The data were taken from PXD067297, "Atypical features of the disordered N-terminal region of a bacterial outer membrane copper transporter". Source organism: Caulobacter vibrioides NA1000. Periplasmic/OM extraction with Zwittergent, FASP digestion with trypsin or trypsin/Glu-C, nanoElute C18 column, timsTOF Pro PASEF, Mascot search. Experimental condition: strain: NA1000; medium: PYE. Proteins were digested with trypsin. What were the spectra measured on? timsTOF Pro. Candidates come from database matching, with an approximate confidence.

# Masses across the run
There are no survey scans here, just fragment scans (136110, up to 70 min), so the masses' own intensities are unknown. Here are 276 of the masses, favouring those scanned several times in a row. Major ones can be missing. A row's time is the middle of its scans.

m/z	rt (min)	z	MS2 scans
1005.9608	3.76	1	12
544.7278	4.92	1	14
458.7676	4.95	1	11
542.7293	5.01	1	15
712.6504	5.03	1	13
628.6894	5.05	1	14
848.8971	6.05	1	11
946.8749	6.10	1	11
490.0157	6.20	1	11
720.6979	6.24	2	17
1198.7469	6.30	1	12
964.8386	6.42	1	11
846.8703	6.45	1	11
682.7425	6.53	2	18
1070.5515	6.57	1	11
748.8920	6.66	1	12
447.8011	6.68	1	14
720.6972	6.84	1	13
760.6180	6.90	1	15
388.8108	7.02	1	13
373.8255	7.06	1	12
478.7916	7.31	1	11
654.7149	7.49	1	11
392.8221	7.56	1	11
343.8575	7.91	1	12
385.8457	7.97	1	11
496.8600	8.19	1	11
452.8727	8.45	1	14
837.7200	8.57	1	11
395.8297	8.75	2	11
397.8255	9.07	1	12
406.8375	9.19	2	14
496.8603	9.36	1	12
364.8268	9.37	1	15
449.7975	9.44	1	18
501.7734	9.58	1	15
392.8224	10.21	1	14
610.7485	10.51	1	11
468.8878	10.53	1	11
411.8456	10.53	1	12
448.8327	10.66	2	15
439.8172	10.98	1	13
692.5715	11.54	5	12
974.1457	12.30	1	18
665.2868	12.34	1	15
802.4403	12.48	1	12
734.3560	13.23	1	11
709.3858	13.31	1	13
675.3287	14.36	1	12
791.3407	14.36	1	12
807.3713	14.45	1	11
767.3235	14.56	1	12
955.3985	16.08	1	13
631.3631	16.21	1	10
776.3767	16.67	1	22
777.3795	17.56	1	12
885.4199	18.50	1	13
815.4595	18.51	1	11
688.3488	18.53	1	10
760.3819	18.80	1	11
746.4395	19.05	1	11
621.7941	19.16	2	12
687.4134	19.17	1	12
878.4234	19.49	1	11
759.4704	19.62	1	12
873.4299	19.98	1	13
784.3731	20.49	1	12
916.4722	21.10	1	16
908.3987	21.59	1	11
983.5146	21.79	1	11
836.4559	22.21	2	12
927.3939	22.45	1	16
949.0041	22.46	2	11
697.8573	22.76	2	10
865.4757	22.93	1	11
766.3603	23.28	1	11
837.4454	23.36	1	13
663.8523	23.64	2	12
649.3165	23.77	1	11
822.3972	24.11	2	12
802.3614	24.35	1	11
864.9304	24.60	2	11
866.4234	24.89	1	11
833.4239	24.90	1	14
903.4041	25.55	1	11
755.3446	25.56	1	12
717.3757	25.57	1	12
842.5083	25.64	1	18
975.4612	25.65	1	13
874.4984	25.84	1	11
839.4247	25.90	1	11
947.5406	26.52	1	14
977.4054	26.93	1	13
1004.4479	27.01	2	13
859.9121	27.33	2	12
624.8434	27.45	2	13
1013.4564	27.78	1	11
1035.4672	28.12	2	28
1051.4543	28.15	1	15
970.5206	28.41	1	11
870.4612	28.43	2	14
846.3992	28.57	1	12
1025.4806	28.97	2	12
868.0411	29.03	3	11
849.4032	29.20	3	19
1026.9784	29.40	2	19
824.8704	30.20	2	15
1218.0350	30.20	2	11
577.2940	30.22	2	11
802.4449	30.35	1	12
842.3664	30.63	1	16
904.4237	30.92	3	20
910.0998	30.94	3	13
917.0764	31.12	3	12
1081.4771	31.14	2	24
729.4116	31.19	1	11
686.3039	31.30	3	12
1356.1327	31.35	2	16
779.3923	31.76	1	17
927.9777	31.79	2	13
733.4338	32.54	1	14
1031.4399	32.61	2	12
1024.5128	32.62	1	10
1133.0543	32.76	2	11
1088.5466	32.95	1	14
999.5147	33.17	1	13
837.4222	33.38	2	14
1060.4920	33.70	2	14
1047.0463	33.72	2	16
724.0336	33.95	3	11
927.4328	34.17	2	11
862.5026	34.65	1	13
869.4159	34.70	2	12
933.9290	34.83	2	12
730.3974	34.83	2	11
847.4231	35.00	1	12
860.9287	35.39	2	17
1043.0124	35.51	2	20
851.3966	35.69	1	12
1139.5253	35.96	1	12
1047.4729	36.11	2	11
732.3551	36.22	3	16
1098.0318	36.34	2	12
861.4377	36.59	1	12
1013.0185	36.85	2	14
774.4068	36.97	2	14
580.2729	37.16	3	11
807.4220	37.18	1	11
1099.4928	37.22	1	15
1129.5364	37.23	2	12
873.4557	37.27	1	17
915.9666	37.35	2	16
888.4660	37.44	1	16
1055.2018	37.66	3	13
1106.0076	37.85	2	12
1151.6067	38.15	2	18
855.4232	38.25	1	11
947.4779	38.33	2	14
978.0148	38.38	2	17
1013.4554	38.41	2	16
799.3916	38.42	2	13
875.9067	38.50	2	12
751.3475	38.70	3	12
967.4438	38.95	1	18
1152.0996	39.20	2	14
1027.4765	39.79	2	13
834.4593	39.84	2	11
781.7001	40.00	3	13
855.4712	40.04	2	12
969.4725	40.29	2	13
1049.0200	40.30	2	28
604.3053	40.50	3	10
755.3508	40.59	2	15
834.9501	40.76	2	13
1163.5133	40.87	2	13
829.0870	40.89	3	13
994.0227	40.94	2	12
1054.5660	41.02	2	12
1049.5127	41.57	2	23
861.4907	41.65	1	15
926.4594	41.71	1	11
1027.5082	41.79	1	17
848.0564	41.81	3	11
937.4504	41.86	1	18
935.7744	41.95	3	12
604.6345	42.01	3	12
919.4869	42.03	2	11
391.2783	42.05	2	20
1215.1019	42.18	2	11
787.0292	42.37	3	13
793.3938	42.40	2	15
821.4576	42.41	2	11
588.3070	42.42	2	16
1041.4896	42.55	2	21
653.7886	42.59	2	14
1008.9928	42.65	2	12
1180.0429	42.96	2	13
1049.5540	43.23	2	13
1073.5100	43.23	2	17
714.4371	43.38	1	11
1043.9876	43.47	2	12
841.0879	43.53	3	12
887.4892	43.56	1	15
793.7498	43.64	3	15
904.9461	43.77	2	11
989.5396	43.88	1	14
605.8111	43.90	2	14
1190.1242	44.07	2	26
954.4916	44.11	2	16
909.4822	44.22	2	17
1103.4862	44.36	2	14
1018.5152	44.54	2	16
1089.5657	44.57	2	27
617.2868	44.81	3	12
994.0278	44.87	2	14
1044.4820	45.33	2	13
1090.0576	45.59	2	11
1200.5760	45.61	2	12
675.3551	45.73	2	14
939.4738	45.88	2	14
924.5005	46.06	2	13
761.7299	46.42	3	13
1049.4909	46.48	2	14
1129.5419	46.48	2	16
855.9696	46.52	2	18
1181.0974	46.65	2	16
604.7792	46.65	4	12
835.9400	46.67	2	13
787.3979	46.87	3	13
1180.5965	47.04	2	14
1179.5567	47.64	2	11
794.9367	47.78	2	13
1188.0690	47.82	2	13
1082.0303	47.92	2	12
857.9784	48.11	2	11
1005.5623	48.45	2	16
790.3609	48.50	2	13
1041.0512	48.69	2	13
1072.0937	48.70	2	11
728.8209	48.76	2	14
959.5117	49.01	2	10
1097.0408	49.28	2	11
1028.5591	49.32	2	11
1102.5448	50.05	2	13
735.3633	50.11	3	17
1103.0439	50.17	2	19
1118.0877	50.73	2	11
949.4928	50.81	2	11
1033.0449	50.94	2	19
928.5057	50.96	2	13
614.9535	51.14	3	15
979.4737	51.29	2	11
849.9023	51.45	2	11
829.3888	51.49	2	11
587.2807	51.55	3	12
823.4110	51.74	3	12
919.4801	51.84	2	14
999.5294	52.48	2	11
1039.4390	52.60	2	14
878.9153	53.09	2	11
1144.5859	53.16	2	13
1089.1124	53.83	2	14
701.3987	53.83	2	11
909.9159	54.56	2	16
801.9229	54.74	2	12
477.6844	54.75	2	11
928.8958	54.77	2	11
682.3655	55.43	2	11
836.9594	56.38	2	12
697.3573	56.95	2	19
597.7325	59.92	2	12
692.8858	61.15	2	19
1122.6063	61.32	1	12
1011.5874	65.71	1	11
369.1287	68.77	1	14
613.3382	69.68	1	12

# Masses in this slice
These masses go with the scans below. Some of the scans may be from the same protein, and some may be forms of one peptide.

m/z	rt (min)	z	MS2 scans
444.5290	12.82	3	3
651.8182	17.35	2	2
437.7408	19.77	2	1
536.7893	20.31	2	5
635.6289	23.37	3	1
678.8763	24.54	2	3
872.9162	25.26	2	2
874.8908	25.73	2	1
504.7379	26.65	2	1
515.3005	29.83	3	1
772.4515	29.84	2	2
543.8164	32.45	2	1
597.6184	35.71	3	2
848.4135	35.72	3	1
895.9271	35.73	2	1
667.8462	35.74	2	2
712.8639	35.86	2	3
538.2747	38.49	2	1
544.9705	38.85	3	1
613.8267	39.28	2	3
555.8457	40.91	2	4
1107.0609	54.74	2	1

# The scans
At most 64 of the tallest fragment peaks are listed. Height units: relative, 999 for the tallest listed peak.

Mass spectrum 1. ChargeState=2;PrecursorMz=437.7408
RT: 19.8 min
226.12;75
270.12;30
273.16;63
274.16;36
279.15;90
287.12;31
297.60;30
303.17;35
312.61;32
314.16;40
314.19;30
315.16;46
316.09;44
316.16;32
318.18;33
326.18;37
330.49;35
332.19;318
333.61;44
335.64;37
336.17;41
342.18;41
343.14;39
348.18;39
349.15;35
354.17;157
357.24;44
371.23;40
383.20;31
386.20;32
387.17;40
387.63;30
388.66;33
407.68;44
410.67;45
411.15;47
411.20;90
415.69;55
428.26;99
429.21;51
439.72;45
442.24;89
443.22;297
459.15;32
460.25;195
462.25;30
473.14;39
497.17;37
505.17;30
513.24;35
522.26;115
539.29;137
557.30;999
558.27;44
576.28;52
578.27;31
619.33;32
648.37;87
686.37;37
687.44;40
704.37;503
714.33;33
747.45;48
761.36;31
Fragment assignments: y3 +QGK (332.19), y4 +Q (460.25), y5 +P (557.30), y5++ (279.15), y6 +F (704.37), b3 +AVF (318.18), y4-NH3 (443.22), internal-PQ (226.12), internal-PQQ (354.17), internal-PQQG (411.20)
First choice: AVFPQQGK
ID confidence: high, 90%
Other possibilities: none close
From: N-succinylarginine dihydrolase 2 (astB2, Q9A7W1)

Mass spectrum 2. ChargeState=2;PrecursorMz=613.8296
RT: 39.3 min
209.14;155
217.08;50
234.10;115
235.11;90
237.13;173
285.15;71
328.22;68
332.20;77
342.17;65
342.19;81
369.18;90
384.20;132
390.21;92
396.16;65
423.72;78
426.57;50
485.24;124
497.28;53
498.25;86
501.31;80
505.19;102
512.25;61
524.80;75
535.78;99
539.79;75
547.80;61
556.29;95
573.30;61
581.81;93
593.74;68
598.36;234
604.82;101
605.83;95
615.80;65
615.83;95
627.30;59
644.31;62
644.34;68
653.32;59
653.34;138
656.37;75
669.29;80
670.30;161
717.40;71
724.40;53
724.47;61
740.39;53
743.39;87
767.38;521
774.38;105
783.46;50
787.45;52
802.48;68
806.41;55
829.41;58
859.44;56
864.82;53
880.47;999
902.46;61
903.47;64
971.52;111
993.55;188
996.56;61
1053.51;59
Fragment assignments: y2 +TN (234.10), b3 +VHF (384.20), b4 +T (485.24), b6 +PA (653.34), b7 +N (767.38), b8 +L (880.47), b9 +L (993.55), b9++ (497.28), b10++ +T (547.80), y2-NH3 (217.08), y7-H2O (724.40), a2 (209.14), parent-H2O++ (604.82), internal-LLT (328.22)
First choice: VHFTPANLLTN
ID confidence: very high, 99%
Other possibilities: none close
From: N-succinylarginine dihydrolase 2 (astB2, Q9A7W1)

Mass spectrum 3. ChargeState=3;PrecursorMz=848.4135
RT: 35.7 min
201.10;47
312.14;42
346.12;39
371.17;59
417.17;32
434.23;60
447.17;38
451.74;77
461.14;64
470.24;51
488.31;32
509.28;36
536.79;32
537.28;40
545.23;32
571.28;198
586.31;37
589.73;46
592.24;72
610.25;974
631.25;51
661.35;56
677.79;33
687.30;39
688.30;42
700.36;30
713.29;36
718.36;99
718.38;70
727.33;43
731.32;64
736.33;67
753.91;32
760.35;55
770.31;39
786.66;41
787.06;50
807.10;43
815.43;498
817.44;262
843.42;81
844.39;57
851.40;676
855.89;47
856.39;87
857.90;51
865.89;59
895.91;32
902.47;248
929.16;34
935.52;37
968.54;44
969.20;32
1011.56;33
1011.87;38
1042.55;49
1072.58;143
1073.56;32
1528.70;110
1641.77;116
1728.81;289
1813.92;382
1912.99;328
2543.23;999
Fragment assignments: y4 (434.23), y6 +NL (661.35), y7 +G (718.38), y8 +P (815.43), y9 +S (902.47), y9++ (451.74), y11 +GL (1072.58), y11++ (536.79), y12++ +V (586.31), y18 (1813.92), y19 +V (1912.99), b3 +ANC(cam) (346.12), b6 +DGL (631.25), b14++ (736.33), b15 +G (1528.70), b16 +L (1641.77), b17 +S (1728.81), b7-NH3 (713.29), b8-NH3 (770.31), b13-H2O++ (677.79), b14-H2O++ (727.33), b17-H2O++ (855.89), b17-NH3++ (856.39), parent (2543.23)
First choice: ANC(cam)DGLVGPTHSYVGLSPGNLASTR
ID confidence: high, 90%
Other possibilities: none close
From: N-succinylarginine dihydrolase 2 (astB2, Q9A7W1)

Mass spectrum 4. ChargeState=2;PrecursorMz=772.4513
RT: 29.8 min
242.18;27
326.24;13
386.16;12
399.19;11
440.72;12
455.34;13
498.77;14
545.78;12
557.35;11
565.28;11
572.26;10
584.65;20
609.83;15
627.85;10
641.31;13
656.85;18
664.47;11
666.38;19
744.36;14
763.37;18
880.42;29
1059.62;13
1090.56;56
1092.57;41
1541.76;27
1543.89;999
Fragment assignments: y10 (880.42), y10++ (440.72), y12 +PL (1090.56), y12++ (545.78), y13++ +K (609.83), y14++ +L (666.38), b3 +IVL (326.24), b6 +KPL (664.47), parent (1543.89)
First choice: IVLKPLYGGGGSGVAR
ID confidence: moderate, 80%
Other possibilities: none close
From: Glutathione synthetase (gshB, Q9ABS9), if the peptide is right

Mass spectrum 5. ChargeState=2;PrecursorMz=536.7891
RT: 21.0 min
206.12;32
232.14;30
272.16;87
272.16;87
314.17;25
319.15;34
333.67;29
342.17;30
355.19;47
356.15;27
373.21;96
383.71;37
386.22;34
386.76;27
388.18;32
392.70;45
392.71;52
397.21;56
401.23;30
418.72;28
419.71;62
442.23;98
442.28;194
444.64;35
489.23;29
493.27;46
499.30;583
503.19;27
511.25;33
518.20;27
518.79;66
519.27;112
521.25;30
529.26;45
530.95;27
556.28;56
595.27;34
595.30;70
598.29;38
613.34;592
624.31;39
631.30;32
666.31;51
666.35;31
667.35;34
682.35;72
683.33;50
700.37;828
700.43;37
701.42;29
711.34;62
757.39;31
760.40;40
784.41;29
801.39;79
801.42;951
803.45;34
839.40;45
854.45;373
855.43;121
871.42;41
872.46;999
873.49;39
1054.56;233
Fragment assignments: y2 +GR (232.14), y4 +PI (442.28), y5 +G (499.30), y6 +N (613.34), y7 +S (700.37), y8 +T (801.42), y9 +A (872.46), y10++ +L (493.27), b3 +SLA (272.16), b4 +T (373.21), b7 +SNG (631.30), y7-H2O (682.35), y7-NH3++ (342.17), y8-NH3++ (392.70), y9-H2O (854.45), y9-NH3 (855.43), b4-H2O (355.19), b5-H2O (442.23), b6-H2O (556.28), b8-NH3 (711.34), internal-SNGP (356.15)
First choice: SLATSNGPIGR
ID confidence: very high, 99%
Other possibilities: none close
From: N-succinylarginine dihydrolase 2 (astB2, Q9A7W1)

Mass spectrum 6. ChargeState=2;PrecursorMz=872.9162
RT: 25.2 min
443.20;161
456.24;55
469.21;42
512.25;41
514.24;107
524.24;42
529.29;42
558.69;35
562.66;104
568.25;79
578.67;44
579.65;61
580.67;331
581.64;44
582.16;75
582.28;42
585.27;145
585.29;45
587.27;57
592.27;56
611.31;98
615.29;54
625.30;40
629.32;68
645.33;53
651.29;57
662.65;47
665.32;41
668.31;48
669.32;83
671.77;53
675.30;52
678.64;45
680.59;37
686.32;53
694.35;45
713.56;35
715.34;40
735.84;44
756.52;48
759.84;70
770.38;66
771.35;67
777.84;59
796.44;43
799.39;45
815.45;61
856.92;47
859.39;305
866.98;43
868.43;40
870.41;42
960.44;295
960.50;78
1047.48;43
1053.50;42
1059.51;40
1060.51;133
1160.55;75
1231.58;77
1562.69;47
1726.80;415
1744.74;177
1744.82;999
Fragment assignments: y7 (675.30), y9 +PS (859.39), y10 +T (960.44), y11 +V (1059.51), y12 +T (1160.55), y13 +A (1231.58), b4 (443.20), b5 +A (514.24), b6 +A (585.27), b7 +T (686.32), y16-NH3++ (735.84), y17-NH3++ (771.35), b6-NH3 (568.25), b7-H2O (668.31), b9-H2O (868.43), b11-NH3 (1053.50), parent (1744.82)
First choice: WAANAATVTPSADAADGR
ID confidence: high, 90%
Other possibilities: none close
From: N-succinylarginine dihydrolase 2 (astB2, Q9A7W1)

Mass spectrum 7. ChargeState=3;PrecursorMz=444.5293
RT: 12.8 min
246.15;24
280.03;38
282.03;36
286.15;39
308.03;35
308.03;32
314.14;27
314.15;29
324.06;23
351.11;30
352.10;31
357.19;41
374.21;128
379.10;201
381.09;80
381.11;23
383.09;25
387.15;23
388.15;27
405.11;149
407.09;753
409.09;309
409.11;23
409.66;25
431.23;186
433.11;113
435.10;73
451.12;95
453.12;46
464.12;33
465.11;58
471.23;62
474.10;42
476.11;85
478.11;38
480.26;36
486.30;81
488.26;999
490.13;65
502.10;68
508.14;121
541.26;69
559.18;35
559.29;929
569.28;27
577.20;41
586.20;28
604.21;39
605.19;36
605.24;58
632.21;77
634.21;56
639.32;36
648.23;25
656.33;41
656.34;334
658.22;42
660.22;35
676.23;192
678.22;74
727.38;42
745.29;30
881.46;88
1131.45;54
Fragment assignments: nothing assigned
First choice: unassigned

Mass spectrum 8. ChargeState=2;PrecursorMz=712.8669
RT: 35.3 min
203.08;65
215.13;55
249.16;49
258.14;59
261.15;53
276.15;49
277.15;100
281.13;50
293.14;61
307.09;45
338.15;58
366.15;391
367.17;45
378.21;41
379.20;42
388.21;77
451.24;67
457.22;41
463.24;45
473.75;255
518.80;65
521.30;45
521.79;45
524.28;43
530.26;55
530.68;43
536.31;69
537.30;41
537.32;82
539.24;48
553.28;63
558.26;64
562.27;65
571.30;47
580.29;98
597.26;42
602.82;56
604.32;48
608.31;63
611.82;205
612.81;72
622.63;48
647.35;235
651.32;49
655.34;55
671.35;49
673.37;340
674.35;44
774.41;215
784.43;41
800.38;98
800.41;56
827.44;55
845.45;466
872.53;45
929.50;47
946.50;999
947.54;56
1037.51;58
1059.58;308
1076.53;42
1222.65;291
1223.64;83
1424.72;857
Fragment assignments: y2 +EK (276.15), y4 +FL (536.31), y5 +H (673.37), y6 +T (774.41), y7 +A (845.45), y8 +T (946.50), y8++ (473.75), y9 +I (1059.58), y10 +Y (1222.65), y10++ (611.82), y11++ +A (647.35), b2 +MA (203.08), b3 +Y (366.15), b5 +IT (580.29), b6 +A (651.32), y2-H2O (258.14), y5-H2O (655.34), y6-NH3++ (379.20), y7-H2O (827.44), y9-H2O++ (521.30), y9-NH3++ (521.79), y10-H2O++ (602.82), b5-H2O (562.27), a3 (338.15), parent (1424.72), internal-ATHF (457.22)
First choice: MAYITATHFLEK
ID confidence: very high, 99%
Other possibilities: none close
From: Glutathione synthetase (gshB, Q9ABS9)

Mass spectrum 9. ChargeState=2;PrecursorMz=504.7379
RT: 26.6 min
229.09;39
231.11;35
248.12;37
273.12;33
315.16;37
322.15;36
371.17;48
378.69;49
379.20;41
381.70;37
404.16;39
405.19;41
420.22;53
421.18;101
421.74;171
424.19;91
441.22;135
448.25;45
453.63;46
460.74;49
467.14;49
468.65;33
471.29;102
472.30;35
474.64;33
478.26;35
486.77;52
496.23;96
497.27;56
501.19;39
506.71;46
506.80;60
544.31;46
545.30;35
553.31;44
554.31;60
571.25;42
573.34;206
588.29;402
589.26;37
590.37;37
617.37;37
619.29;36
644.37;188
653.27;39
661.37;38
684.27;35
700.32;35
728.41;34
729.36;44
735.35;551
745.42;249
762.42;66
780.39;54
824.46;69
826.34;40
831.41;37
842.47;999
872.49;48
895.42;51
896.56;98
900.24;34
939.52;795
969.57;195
Fragment assignments: y3 +HER (441.22), y4 +F (588.29), y5 +F (735.35), b3 +C(cam)LF (421.18), y3-NH3 (424.19), y6-NH3 (831.41), parent-NH3++ (496.23)
First choice: C(cam)LFFHER
ID confidence: moderate, 80%
Other possibilities: none close
From: N-succinylarginine dihydrolase 2 (astB2, Q9A7W1), if the peptide is right

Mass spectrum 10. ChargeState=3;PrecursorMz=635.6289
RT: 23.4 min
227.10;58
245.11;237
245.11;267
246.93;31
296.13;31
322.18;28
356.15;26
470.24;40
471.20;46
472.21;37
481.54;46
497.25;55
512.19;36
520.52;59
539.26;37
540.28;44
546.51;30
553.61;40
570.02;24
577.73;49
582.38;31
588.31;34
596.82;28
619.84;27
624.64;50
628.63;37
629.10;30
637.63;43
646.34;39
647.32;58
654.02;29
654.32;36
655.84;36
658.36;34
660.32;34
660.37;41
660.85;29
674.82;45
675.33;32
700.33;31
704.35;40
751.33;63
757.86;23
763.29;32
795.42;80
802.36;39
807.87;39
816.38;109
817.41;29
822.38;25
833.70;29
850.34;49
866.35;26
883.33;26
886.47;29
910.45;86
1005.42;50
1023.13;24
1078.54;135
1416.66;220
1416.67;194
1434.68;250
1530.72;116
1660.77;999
Fragment assignments: y2 +PE (245.11), y4 +PE (471.20), b6 (658.36), b7 +H (795.42), b8 +D (910.45), b10 +PA (1078.54), b11++ +P (588.31), b14 +DGS (1434.68), b16 +PE (1660.77), y2-H2O (227.10), y3-H2O (356.15), b14-H2O (1416.66), b15-NH3++ (757.86), b16-NH3++ (822.38)
First choice: RGPYALHDPAPDGSPEPE
ID confidence: high, 90%
Other possibilities: none close
From: Cytochrome bd-type quinol oxidase, subunit 1 cydA (cydA, A0A0H3C6B6)

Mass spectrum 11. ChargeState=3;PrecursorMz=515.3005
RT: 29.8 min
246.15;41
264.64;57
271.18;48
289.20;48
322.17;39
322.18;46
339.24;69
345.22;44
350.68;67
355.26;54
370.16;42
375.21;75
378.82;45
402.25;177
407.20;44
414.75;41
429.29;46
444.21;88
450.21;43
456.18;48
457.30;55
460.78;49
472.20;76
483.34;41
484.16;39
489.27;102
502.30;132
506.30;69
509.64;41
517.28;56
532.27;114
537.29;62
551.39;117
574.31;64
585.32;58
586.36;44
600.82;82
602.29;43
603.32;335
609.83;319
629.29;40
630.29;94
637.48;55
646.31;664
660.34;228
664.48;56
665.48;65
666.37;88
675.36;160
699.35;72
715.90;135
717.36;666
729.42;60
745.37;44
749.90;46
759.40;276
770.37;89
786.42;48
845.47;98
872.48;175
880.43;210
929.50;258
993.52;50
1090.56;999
Fragment assignments: y2 +AR (246.15), y3 +V (345.22), y4 +G (402.25), y5 +S (489.27), y7 +GG (603.32), y8 +G (660.34), y9 +G (717.36), y10 +Y (880.43), y11 +L (993.52), y12 +P (1090.56), y13++ +K (609.83), y14++ +L (666.37), y15++ +V (715.90), b5 (551.39), b6 +L (664.48), y7-H2O (585.32), y9-H2O (699.35), y9-NH3++ (350.68), y13-H2O++ (600.82)
First choice: IVLKPLYGGGGSGVAR
ID confidence: very high, 99%
Other possibilities: none close
From: Glutathione synthetase (gshB, Q9ABS9)

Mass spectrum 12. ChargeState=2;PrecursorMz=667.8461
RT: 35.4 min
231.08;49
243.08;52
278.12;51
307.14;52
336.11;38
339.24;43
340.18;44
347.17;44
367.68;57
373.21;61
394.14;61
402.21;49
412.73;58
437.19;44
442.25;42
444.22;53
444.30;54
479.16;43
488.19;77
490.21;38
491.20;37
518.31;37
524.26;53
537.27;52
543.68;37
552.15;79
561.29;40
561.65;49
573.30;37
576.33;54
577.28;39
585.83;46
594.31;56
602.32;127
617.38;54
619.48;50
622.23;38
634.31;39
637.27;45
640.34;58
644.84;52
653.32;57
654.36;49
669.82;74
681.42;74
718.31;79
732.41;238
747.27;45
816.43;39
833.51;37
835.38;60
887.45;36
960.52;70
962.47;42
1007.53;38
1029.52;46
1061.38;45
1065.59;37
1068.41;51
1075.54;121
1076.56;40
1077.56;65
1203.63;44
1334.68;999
Fragment assignments: y4 (518.31), y5 +V (617.38), y6 +D (732.41), y8 +DI (960.52), y9 +D (1075.54), y10 +K (1203.63), y10++ (602.32), b6 (718.31), b9 +VVL (1029.52), y3-NH3 (402.21), a3 (347.17), parent (1334.68)
First choice: MKDDIDVVLMR
ID confidence: very high, 99%
Other possibilities: none close
From: Glutathione synthetase (gshB, Q9ABS9)

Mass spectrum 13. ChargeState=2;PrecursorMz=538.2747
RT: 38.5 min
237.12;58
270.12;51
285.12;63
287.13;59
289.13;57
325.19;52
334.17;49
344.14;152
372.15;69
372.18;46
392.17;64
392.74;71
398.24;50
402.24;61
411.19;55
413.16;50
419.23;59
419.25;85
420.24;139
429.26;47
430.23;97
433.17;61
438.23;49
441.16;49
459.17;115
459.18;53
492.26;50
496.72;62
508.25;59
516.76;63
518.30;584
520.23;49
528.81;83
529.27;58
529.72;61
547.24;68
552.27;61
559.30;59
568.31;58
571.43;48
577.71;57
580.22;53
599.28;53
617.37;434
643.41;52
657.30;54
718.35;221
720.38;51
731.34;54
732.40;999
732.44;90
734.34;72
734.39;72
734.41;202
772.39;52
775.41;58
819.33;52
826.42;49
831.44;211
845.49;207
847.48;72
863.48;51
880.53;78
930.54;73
Against scan 12, the neutral mass is about 259.14 Da lighter. The peaks in common include scan 12's y4, y5 and y6. Moved by the same mass: scan 12's b6 to 459.17 (b4 here).
Fragment assignments: y3 +LMR (419.25), y4 +V (518.30), y5 +V (617.37), y6 +D (732.40), y7 +I (845.49), b3 +DDI (344.14), b4 +D (459.17), b6 +VV (657.30), y2-NH3 (289.13), b4-H2O (441.16), parent-H2O++ (529.27)
First choice: DDIDVVLMR
ID confidence: very high, 99%
Other possibilities: none close
From: Glutathione synthetase (gshB, Q9ABS9)

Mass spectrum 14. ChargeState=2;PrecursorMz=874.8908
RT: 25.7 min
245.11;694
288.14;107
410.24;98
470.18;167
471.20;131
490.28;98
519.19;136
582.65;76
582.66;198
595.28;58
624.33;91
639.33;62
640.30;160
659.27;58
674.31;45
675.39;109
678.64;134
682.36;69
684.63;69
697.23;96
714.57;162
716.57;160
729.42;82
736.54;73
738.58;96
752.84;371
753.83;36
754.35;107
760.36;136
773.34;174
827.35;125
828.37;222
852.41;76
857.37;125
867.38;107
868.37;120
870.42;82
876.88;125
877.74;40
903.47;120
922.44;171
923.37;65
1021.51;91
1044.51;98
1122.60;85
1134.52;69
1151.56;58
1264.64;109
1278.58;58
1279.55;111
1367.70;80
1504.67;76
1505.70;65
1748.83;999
Compared with scan 10, this peptide measures about 156.10 Da lighter. Shared peaks include that scan's y4. Moved by the same mass: that scan's b7 to 639.33 (b6 here), b8 to 754.35 (b7 here), b10 to 922.44 (b9 here), b14 to 1278.58 (b13 here), b16 to 1504.67 (b15 here).
Fragment assignments: y4 (471.20), y8 (827.35), b6 (639.33), b7 +D (754.35), b9 +PA (922.44), b11 +PD (1134.52), b13 +GS (1278.58), b15 +PE (1504.67), b15++ (752.84)
First choice: GPYALHDPAPDGSPEPE
ID confidence: high, 90%
Other possibilities: none close
From: Cytochrome bd-type quinol oxidase, subunit 1 cydA (cydA, A0A0H3C6B6)

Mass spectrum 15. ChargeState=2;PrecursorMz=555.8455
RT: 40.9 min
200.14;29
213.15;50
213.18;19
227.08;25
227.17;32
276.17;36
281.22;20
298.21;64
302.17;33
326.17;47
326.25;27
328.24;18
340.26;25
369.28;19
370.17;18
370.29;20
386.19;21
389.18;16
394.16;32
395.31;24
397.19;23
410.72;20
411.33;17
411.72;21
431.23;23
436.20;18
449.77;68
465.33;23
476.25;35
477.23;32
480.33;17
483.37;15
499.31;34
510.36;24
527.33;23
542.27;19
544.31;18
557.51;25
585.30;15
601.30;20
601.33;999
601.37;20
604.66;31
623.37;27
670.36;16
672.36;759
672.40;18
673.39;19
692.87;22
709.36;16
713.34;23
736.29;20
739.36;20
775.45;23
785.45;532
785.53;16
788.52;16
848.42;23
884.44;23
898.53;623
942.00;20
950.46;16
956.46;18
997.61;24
Fragment assignments: y2 +TR (276.17), y5 +PVE (601.33), y6 +A (672.36), y7 +L (785.45), y8 +L (898.53), y8++ (449.77), y9 +V (997.61), b3 +LVL (326.25), b5 +LA (510.36), internal-LLA (298.21), internal-PVE (326.17)
First choice: LVLLAPVETR
ID confidence: very high, 99%
Other possibilities: none close
From: N-succinylarginine dihydrolase 2 (astB2, Q9A7W1)

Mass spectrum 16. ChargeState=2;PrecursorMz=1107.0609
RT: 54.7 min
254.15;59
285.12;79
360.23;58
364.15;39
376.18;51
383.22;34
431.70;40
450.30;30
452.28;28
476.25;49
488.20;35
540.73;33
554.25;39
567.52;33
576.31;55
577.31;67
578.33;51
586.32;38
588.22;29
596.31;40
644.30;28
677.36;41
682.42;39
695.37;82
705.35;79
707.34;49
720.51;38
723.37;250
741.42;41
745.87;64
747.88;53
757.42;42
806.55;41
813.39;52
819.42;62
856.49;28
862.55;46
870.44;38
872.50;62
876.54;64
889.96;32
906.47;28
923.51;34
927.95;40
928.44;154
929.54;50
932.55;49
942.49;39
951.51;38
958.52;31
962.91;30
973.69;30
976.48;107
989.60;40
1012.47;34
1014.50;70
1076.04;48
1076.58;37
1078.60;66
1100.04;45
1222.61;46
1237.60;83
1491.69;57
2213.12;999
Fragment assignments: y2 +HE (285.12), y5 +TSD (588.22), y11 (1237.60), y14++ +PGV (745.87), y15++ +F (819.42), b3 +LFV (360.23), b5 +TD (576.31), b6 +F (723.37), b6-H2O (705.35), b9-H2O (958.52)
First choice: LFVTDFPGVQPPTLITSDHE
ID confidence: moderate, 70%
Other possibilities: none close
From: Glutathione synthetase (gshB, Q9ABS9), if the peptide is right

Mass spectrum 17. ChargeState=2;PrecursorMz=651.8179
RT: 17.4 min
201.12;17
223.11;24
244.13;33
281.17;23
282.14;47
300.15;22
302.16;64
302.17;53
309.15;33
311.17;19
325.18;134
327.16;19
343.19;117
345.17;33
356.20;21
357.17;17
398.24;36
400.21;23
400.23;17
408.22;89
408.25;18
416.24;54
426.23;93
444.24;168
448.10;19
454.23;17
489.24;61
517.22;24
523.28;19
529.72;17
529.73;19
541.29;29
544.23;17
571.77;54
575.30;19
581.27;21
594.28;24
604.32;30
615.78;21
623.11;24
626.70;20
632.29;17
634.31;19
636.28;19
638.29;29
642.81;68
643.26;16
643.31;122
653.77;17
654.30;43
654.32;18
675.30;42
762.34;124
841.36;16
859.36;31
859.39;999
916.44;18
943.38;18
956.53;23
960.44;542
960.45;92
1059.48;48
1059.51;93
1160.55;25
Against scan 6, the neutral mass is about 442.20 Da lighter. Recurring here: that scan's y7, y9, y10, y11 and y12. Moved by the same mass: scan 6's b7 to 244.13 (b3 here).
Fragment assignments: y5 (489.24), y7 +AD (675.30), y8 +S (762.34), y9 +P (859.39), y10 +T (960.44), y11 +V (1059.51), y12 +T (1160.55), b3 +AAT (244.13), b4 +V (343.19), b5 +T (444.24), b6 +P (541.29), y12-H2O++ (571.77), b4-H2O (325.18), b5-H2O (426.23), b6-H2O (523.28), parent-H2O++ (642.81), parent-NH3++ (643.31), internal-TV (201.12), internal-TVT (302.17)
First choice: AATVTPSADAADGR
ID confidence: very high, 99%
Other possibilities: none close
From: N-succinylarginine dihydrolase 2 (astB2, Q9A7W1)

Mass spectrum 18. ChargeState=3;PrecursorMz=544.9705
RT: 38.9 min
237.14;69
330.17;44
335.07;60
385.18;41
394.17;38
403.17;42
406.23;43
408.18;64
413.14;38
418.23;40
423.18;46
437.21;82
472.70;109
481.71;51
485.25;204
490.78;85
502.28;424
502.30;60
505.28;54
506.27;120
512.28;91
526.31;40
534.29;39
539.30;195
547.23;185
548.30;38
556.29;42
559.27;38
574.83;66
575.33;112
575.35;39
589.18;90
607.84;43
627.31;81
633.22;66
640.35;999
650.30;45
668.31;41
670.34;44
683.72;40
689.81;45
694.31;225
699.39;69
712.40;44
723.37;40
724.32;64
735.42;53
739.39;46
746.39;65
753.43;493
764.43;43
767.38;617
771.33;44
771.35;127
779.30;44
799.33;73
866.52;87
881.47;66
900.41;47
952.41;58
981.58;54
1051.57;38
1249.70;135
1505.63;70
Relative to scan 2, this peptide measures about 406.25 Da heavier. Shared peaks include that scan's b4 and b7. Moved by the same mass: that scan's y2 to 640.35 (y5 here).
Fragment assignments: y4 (539.30), y5 +T (640.35), y6 +L (753.43), y7 +L (866.52), y8++ +N (490.78), y9++ +A (526.31), y10++ +P (574.83), y11 +T (1249.70), b2 +VH (237.14), b4 +FT (485.25), b7 +PAN (767.38), y6-H2O (735.42), a7 (739.39)
First choice: VHFTPANLLTNLHR
ID confidence: very high, 99%
Other possibilities: none close
From: N-succinylarginine dihydrolase 2 (astB2, Q9A7W1)

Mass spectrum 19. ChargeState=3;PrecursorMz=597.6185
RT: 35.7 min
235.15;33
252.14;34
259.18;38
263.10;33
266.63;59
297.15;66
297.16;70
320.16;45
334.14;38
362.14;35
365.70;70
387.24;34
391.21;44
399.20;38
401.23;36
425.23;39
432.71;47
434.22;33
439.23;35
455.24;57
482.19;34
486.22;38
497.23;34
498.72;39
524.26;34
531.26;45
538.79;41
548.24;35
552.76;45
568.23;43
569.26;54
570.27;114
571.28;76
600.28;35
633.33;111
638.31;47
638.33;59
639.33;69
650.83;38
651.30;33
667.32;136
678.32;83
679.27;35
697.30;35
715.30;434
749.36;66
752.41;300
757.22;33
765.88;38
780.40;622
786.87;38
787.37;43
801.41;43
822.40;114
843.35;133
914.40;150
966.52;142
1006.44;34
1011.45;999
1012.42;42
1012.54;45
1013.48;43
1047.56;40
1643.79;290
Fragment assignments: y6 (715.30), y7 +Q (843.35), y8 +A (914.40), y9 +P (1011.45), y14++ (786.87), b4 (455.24), b5 +D (570.27), b6 +P (667.32), b7 +L (780.40), b8++ +P (439.23), b10++ +AQ (538.79), b15 (1643.79), b15++ (822.40), y6-H2O (697.30), y9-H2O++ (497.23), a7 (752.41), internal-FAD (334.14), internal-PAQPH (531.26), y14++ 13C (787.37)
First choice: FAVHDPLPAQPHFADE
ID confidence: very high, 99%
Other possibilities: none close
From: N-succinylarginine dihydrolase 2 (astB2, Q9A7W1)

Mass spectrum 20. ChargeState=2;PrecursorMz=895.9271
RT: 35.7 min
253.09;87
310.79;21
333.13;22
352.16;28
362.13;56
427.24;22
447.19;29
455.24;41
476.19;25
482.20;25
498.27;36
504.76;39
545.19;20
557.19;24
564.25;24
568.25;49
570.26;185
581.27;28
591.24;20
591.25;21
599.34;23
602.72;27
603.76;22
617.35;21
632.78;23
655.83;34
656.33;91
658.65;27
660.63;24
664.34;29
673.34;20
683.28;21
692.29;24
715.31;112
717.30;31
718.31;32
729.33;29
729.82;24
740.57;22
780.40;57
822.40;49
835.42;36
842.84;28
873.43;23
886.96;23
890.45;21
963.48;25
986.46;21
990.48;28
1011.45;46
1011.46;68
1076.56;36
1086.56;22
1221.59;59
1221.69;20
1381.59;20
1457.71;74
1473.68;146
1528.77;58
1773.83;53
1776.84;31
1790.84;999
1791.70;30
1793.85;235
Same neutral mass as scan 19, at another charge and at about the same time. Recurring here: scan 19's b4, b5, b7, b15++, y6 and y9.
Fragment assignments: y6 (715.31), y9 +PAQ (1011.46), y11 +PL (1221.59), y13 +HD (1473.68), b4 (455.24), b5 +D (570.26), b7 +PL (780.40), b10 +PAQ (1076.56), b12++ +PH (655.83), b13 +F (1457.71), b14 +A (1528.77), b15++ +D (822.40), parent (1790.84), internal-VHD (352.16), internal-PHFAD (568.25)
First choice: FAVHDPLPAQPHFADE
ID confidence: very high, 99%
Other possibilities: none close
From: N-succinylarginine dihydrolase 2 (astB2, Q9A7W1)

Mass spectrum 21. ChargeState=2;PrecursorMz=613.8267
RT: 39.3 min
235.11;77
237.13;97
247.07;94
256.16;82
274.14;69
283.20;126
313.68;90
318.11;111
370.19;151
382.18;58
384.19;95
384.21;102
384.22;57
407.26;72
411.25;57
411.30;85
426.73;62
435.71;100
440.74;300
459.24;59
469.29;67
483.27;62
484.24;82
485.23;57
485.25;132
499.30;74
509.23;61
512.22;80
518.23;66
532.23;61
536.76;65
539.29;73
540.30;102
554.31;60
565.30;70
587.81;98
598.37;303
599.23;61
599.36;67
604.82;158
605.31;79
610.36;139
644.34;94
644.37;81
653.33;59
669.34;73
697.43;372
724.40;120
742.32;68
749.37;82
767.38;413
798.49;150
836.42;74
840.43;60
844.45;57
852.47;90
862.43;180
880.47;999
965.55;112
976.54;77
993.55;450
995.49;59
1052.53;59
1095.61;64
The same precursor as scan 2 and at about the same time. The peaks in common include that scan's b3, b4, b6, b7, b8 and b9.
Fragment assignments: b2 +VH (237.13), b3 +F (384.21), b4 +T (485.25), b6 +PA (653.33), b7 +N (767.38), b7++ (384.19), b8 +L (880.47), b8++ (440.74), b9 +L (993.55), y7-H2O (724.40), b7-H2O (749.37), b9-NH3 (976.54), b10-NH3++ (539.29), a8 (852.47), a9 (965.55), parent-H2O++ (604.82), parent-NH3++ (605.31), internal-PANLLT (610.36)
First choice: VHFTPANLLTN
ID confidence: very high, 99%
Other possibilities: none close
From: N-succinylarginine dihydrolase 2 (astB2, Q9A7W1)

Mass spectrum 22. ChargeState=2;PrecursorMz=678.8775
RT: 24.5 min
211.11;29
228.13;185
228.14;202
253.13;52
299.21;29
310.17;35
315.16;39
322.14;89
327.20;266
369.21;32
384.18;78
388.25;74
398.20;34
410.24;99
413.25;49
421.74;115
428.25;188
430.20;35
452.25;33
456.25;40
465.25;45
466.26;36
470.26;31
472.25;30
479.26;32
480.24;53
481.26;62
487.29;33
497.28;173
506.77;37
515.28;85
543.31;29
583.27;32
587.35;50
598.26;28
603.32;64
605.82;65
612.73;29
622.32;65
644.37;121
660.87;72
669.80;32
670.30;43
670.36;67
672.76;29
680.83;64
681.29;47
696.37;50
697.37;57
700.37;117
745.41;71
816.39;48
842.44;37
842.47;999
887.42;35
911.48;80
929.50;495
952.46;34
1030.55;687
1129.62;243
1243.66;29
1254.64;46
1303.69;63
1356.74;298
Fragment assignments: y3 +QLK (388.25), y5 +AQ (587.35), y6 +G (644.37), y7 +T (745.41), y8 +P (842.47), y8++ (421.74), y9 +S (929.50), y9++ (465.25), y10 +T (1030.55), y11 +V (1129.62), y12 +N (1243.66), b2 +IN (228.13), b3 +V (327.20), b4 +T (428.25), b5 +S (515.28), y9-H2O (911.48), y9-H2O++ (456.25), y10-H2O++ (506.77), b2-NH3 (211.11), b3-NH3 (310.17), b4-H2O (410.24), b5-H2O (497.28), b10-NH3 (952.46), a3 (299.21), a5 (487.29), parent-NH3++ (670.36), parent (1356.74)
First choice: INVTSPTGAQQLK
ID confidence: very high, 99%
Other possibilities: none close
From: Glutathione synthetase (gshB, Q9ABS9)

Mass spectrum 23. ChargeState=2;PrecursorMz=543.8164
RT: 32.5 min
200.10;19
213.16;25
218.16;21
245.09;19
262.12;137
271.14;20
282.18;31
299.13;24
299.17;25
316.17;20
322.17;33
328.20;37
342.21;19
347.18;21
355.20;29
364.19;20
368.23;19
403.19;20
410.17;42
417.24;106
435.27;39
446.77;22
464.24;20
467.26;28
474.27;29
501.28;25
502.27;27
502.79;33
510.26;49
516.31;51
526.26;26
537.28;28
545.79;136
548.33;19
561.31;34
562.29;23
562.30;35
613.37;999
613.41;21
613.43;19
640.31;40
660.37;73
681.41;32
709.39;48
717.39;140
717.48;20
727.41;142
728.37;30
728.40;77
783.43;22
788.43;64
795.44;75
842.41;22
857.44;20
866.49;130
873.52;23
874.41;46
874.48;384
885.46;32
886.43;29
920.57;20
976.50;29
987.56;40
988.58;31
Fragment assignments: y4 (417.24), y5 +V (516.31), y6 +P (613.37), y7 +N (727.41), y8 +F (874.48), y9 +L (987.56), b2 +VL (213.16), b4 +FN (474.27), y3-H2O (328.20), y8-NH3 (857.44), b3-H2O (342.21), internal-AQ (200.10), internal-FN (262.12), internal-AQA (271.14), internal-PVAQA (467.26)
First choice: VLFNPVAQAK
ID confidence: very high, 99%
Other possibilities: none close
From: Cytochrome bd-type quinol oxidase, subunit 1 cydA (cydA, A0A0H3C6B6)

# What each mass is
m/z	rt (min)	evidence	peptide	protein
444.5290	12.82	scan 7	unlabelled	-
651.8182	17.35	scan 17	AATVTPSADAADGR	astB2
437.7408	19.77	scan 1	AVFPQQGK	astB2
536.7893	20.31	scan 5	SLATSNGPIGR	astB2
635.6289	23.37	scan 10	RGPYALHDPAPDGSPEPE	cydA
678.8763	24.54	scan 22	INVTSPTGAQQLK	gshB
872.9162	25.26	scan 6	WAANAATVTPSADAADGR	astB2
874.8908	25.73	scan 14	GPYALHDPAPDGSPEPE	cydA
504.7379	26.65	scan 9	C(cam)LFFHER (uncertain)	astB2, if the peptide is right
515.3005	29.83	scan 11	IVLKPLYGGGGSGVAR	gshB
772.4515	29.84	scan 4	IVLKPLYGGGGSGVAR (uncertain)	gshB, if the peptide is right
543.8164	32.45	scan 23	VLFNPVAQAK	cydA
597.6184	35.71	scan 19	FAVHDPLPAQPHFADE	astB2
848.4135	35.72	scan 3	ANC(cam)DGLVGPTHSYVGLSPGNLASTR	astB2
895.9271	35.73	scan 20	FAVHDPLPAQPHFADE	astB2
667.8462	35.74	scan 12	MKDDIDVVLMR	gshB
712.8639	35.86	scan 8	MAYITATHFLEK	gshB
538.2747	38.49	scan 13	DDIDVVLMR	gshB
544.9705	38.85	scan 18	VHFTPANLLTNLHR	astB2
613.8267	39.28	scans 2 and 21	VHFTPANLLTN	astB2
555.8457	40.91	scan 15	LVLLAPVETR	astB2
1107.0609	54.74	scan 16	LFVTDFPGVQPPTLITSDHE (uncertain)	gshB, if the peptide is right

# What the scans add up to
- Scans 1, 2, 3, 5, 6, 15, 17, 18, 19, 20 and 21: 9 peptides of N-succinylarginine dihydrolase 2 (astB2, Q9A7W1). These scans cover residues 7-31, 108-139, 160-175, 230-237, 319-328 and 339-349 of its 446 residues. Scan 9 may belong here too.
- Scans 8, 11, 12, 13 and 22: 5 peptides of Glutathione synthetase (gshB, Q9ABS9). These scans cover residues 78-88, 95-106, 158-173 and 282-294 of its 317 residues. Scans 4 and 16 may belong here too.
- Scans 10, 14 and 23: 3 peptides of Cytochrome bd-type quinol oxidase, subunit 1 cydA (cydA, A0A0H3C6B6). These scans cover residues 175-184 and 499-516 of its 520 residues.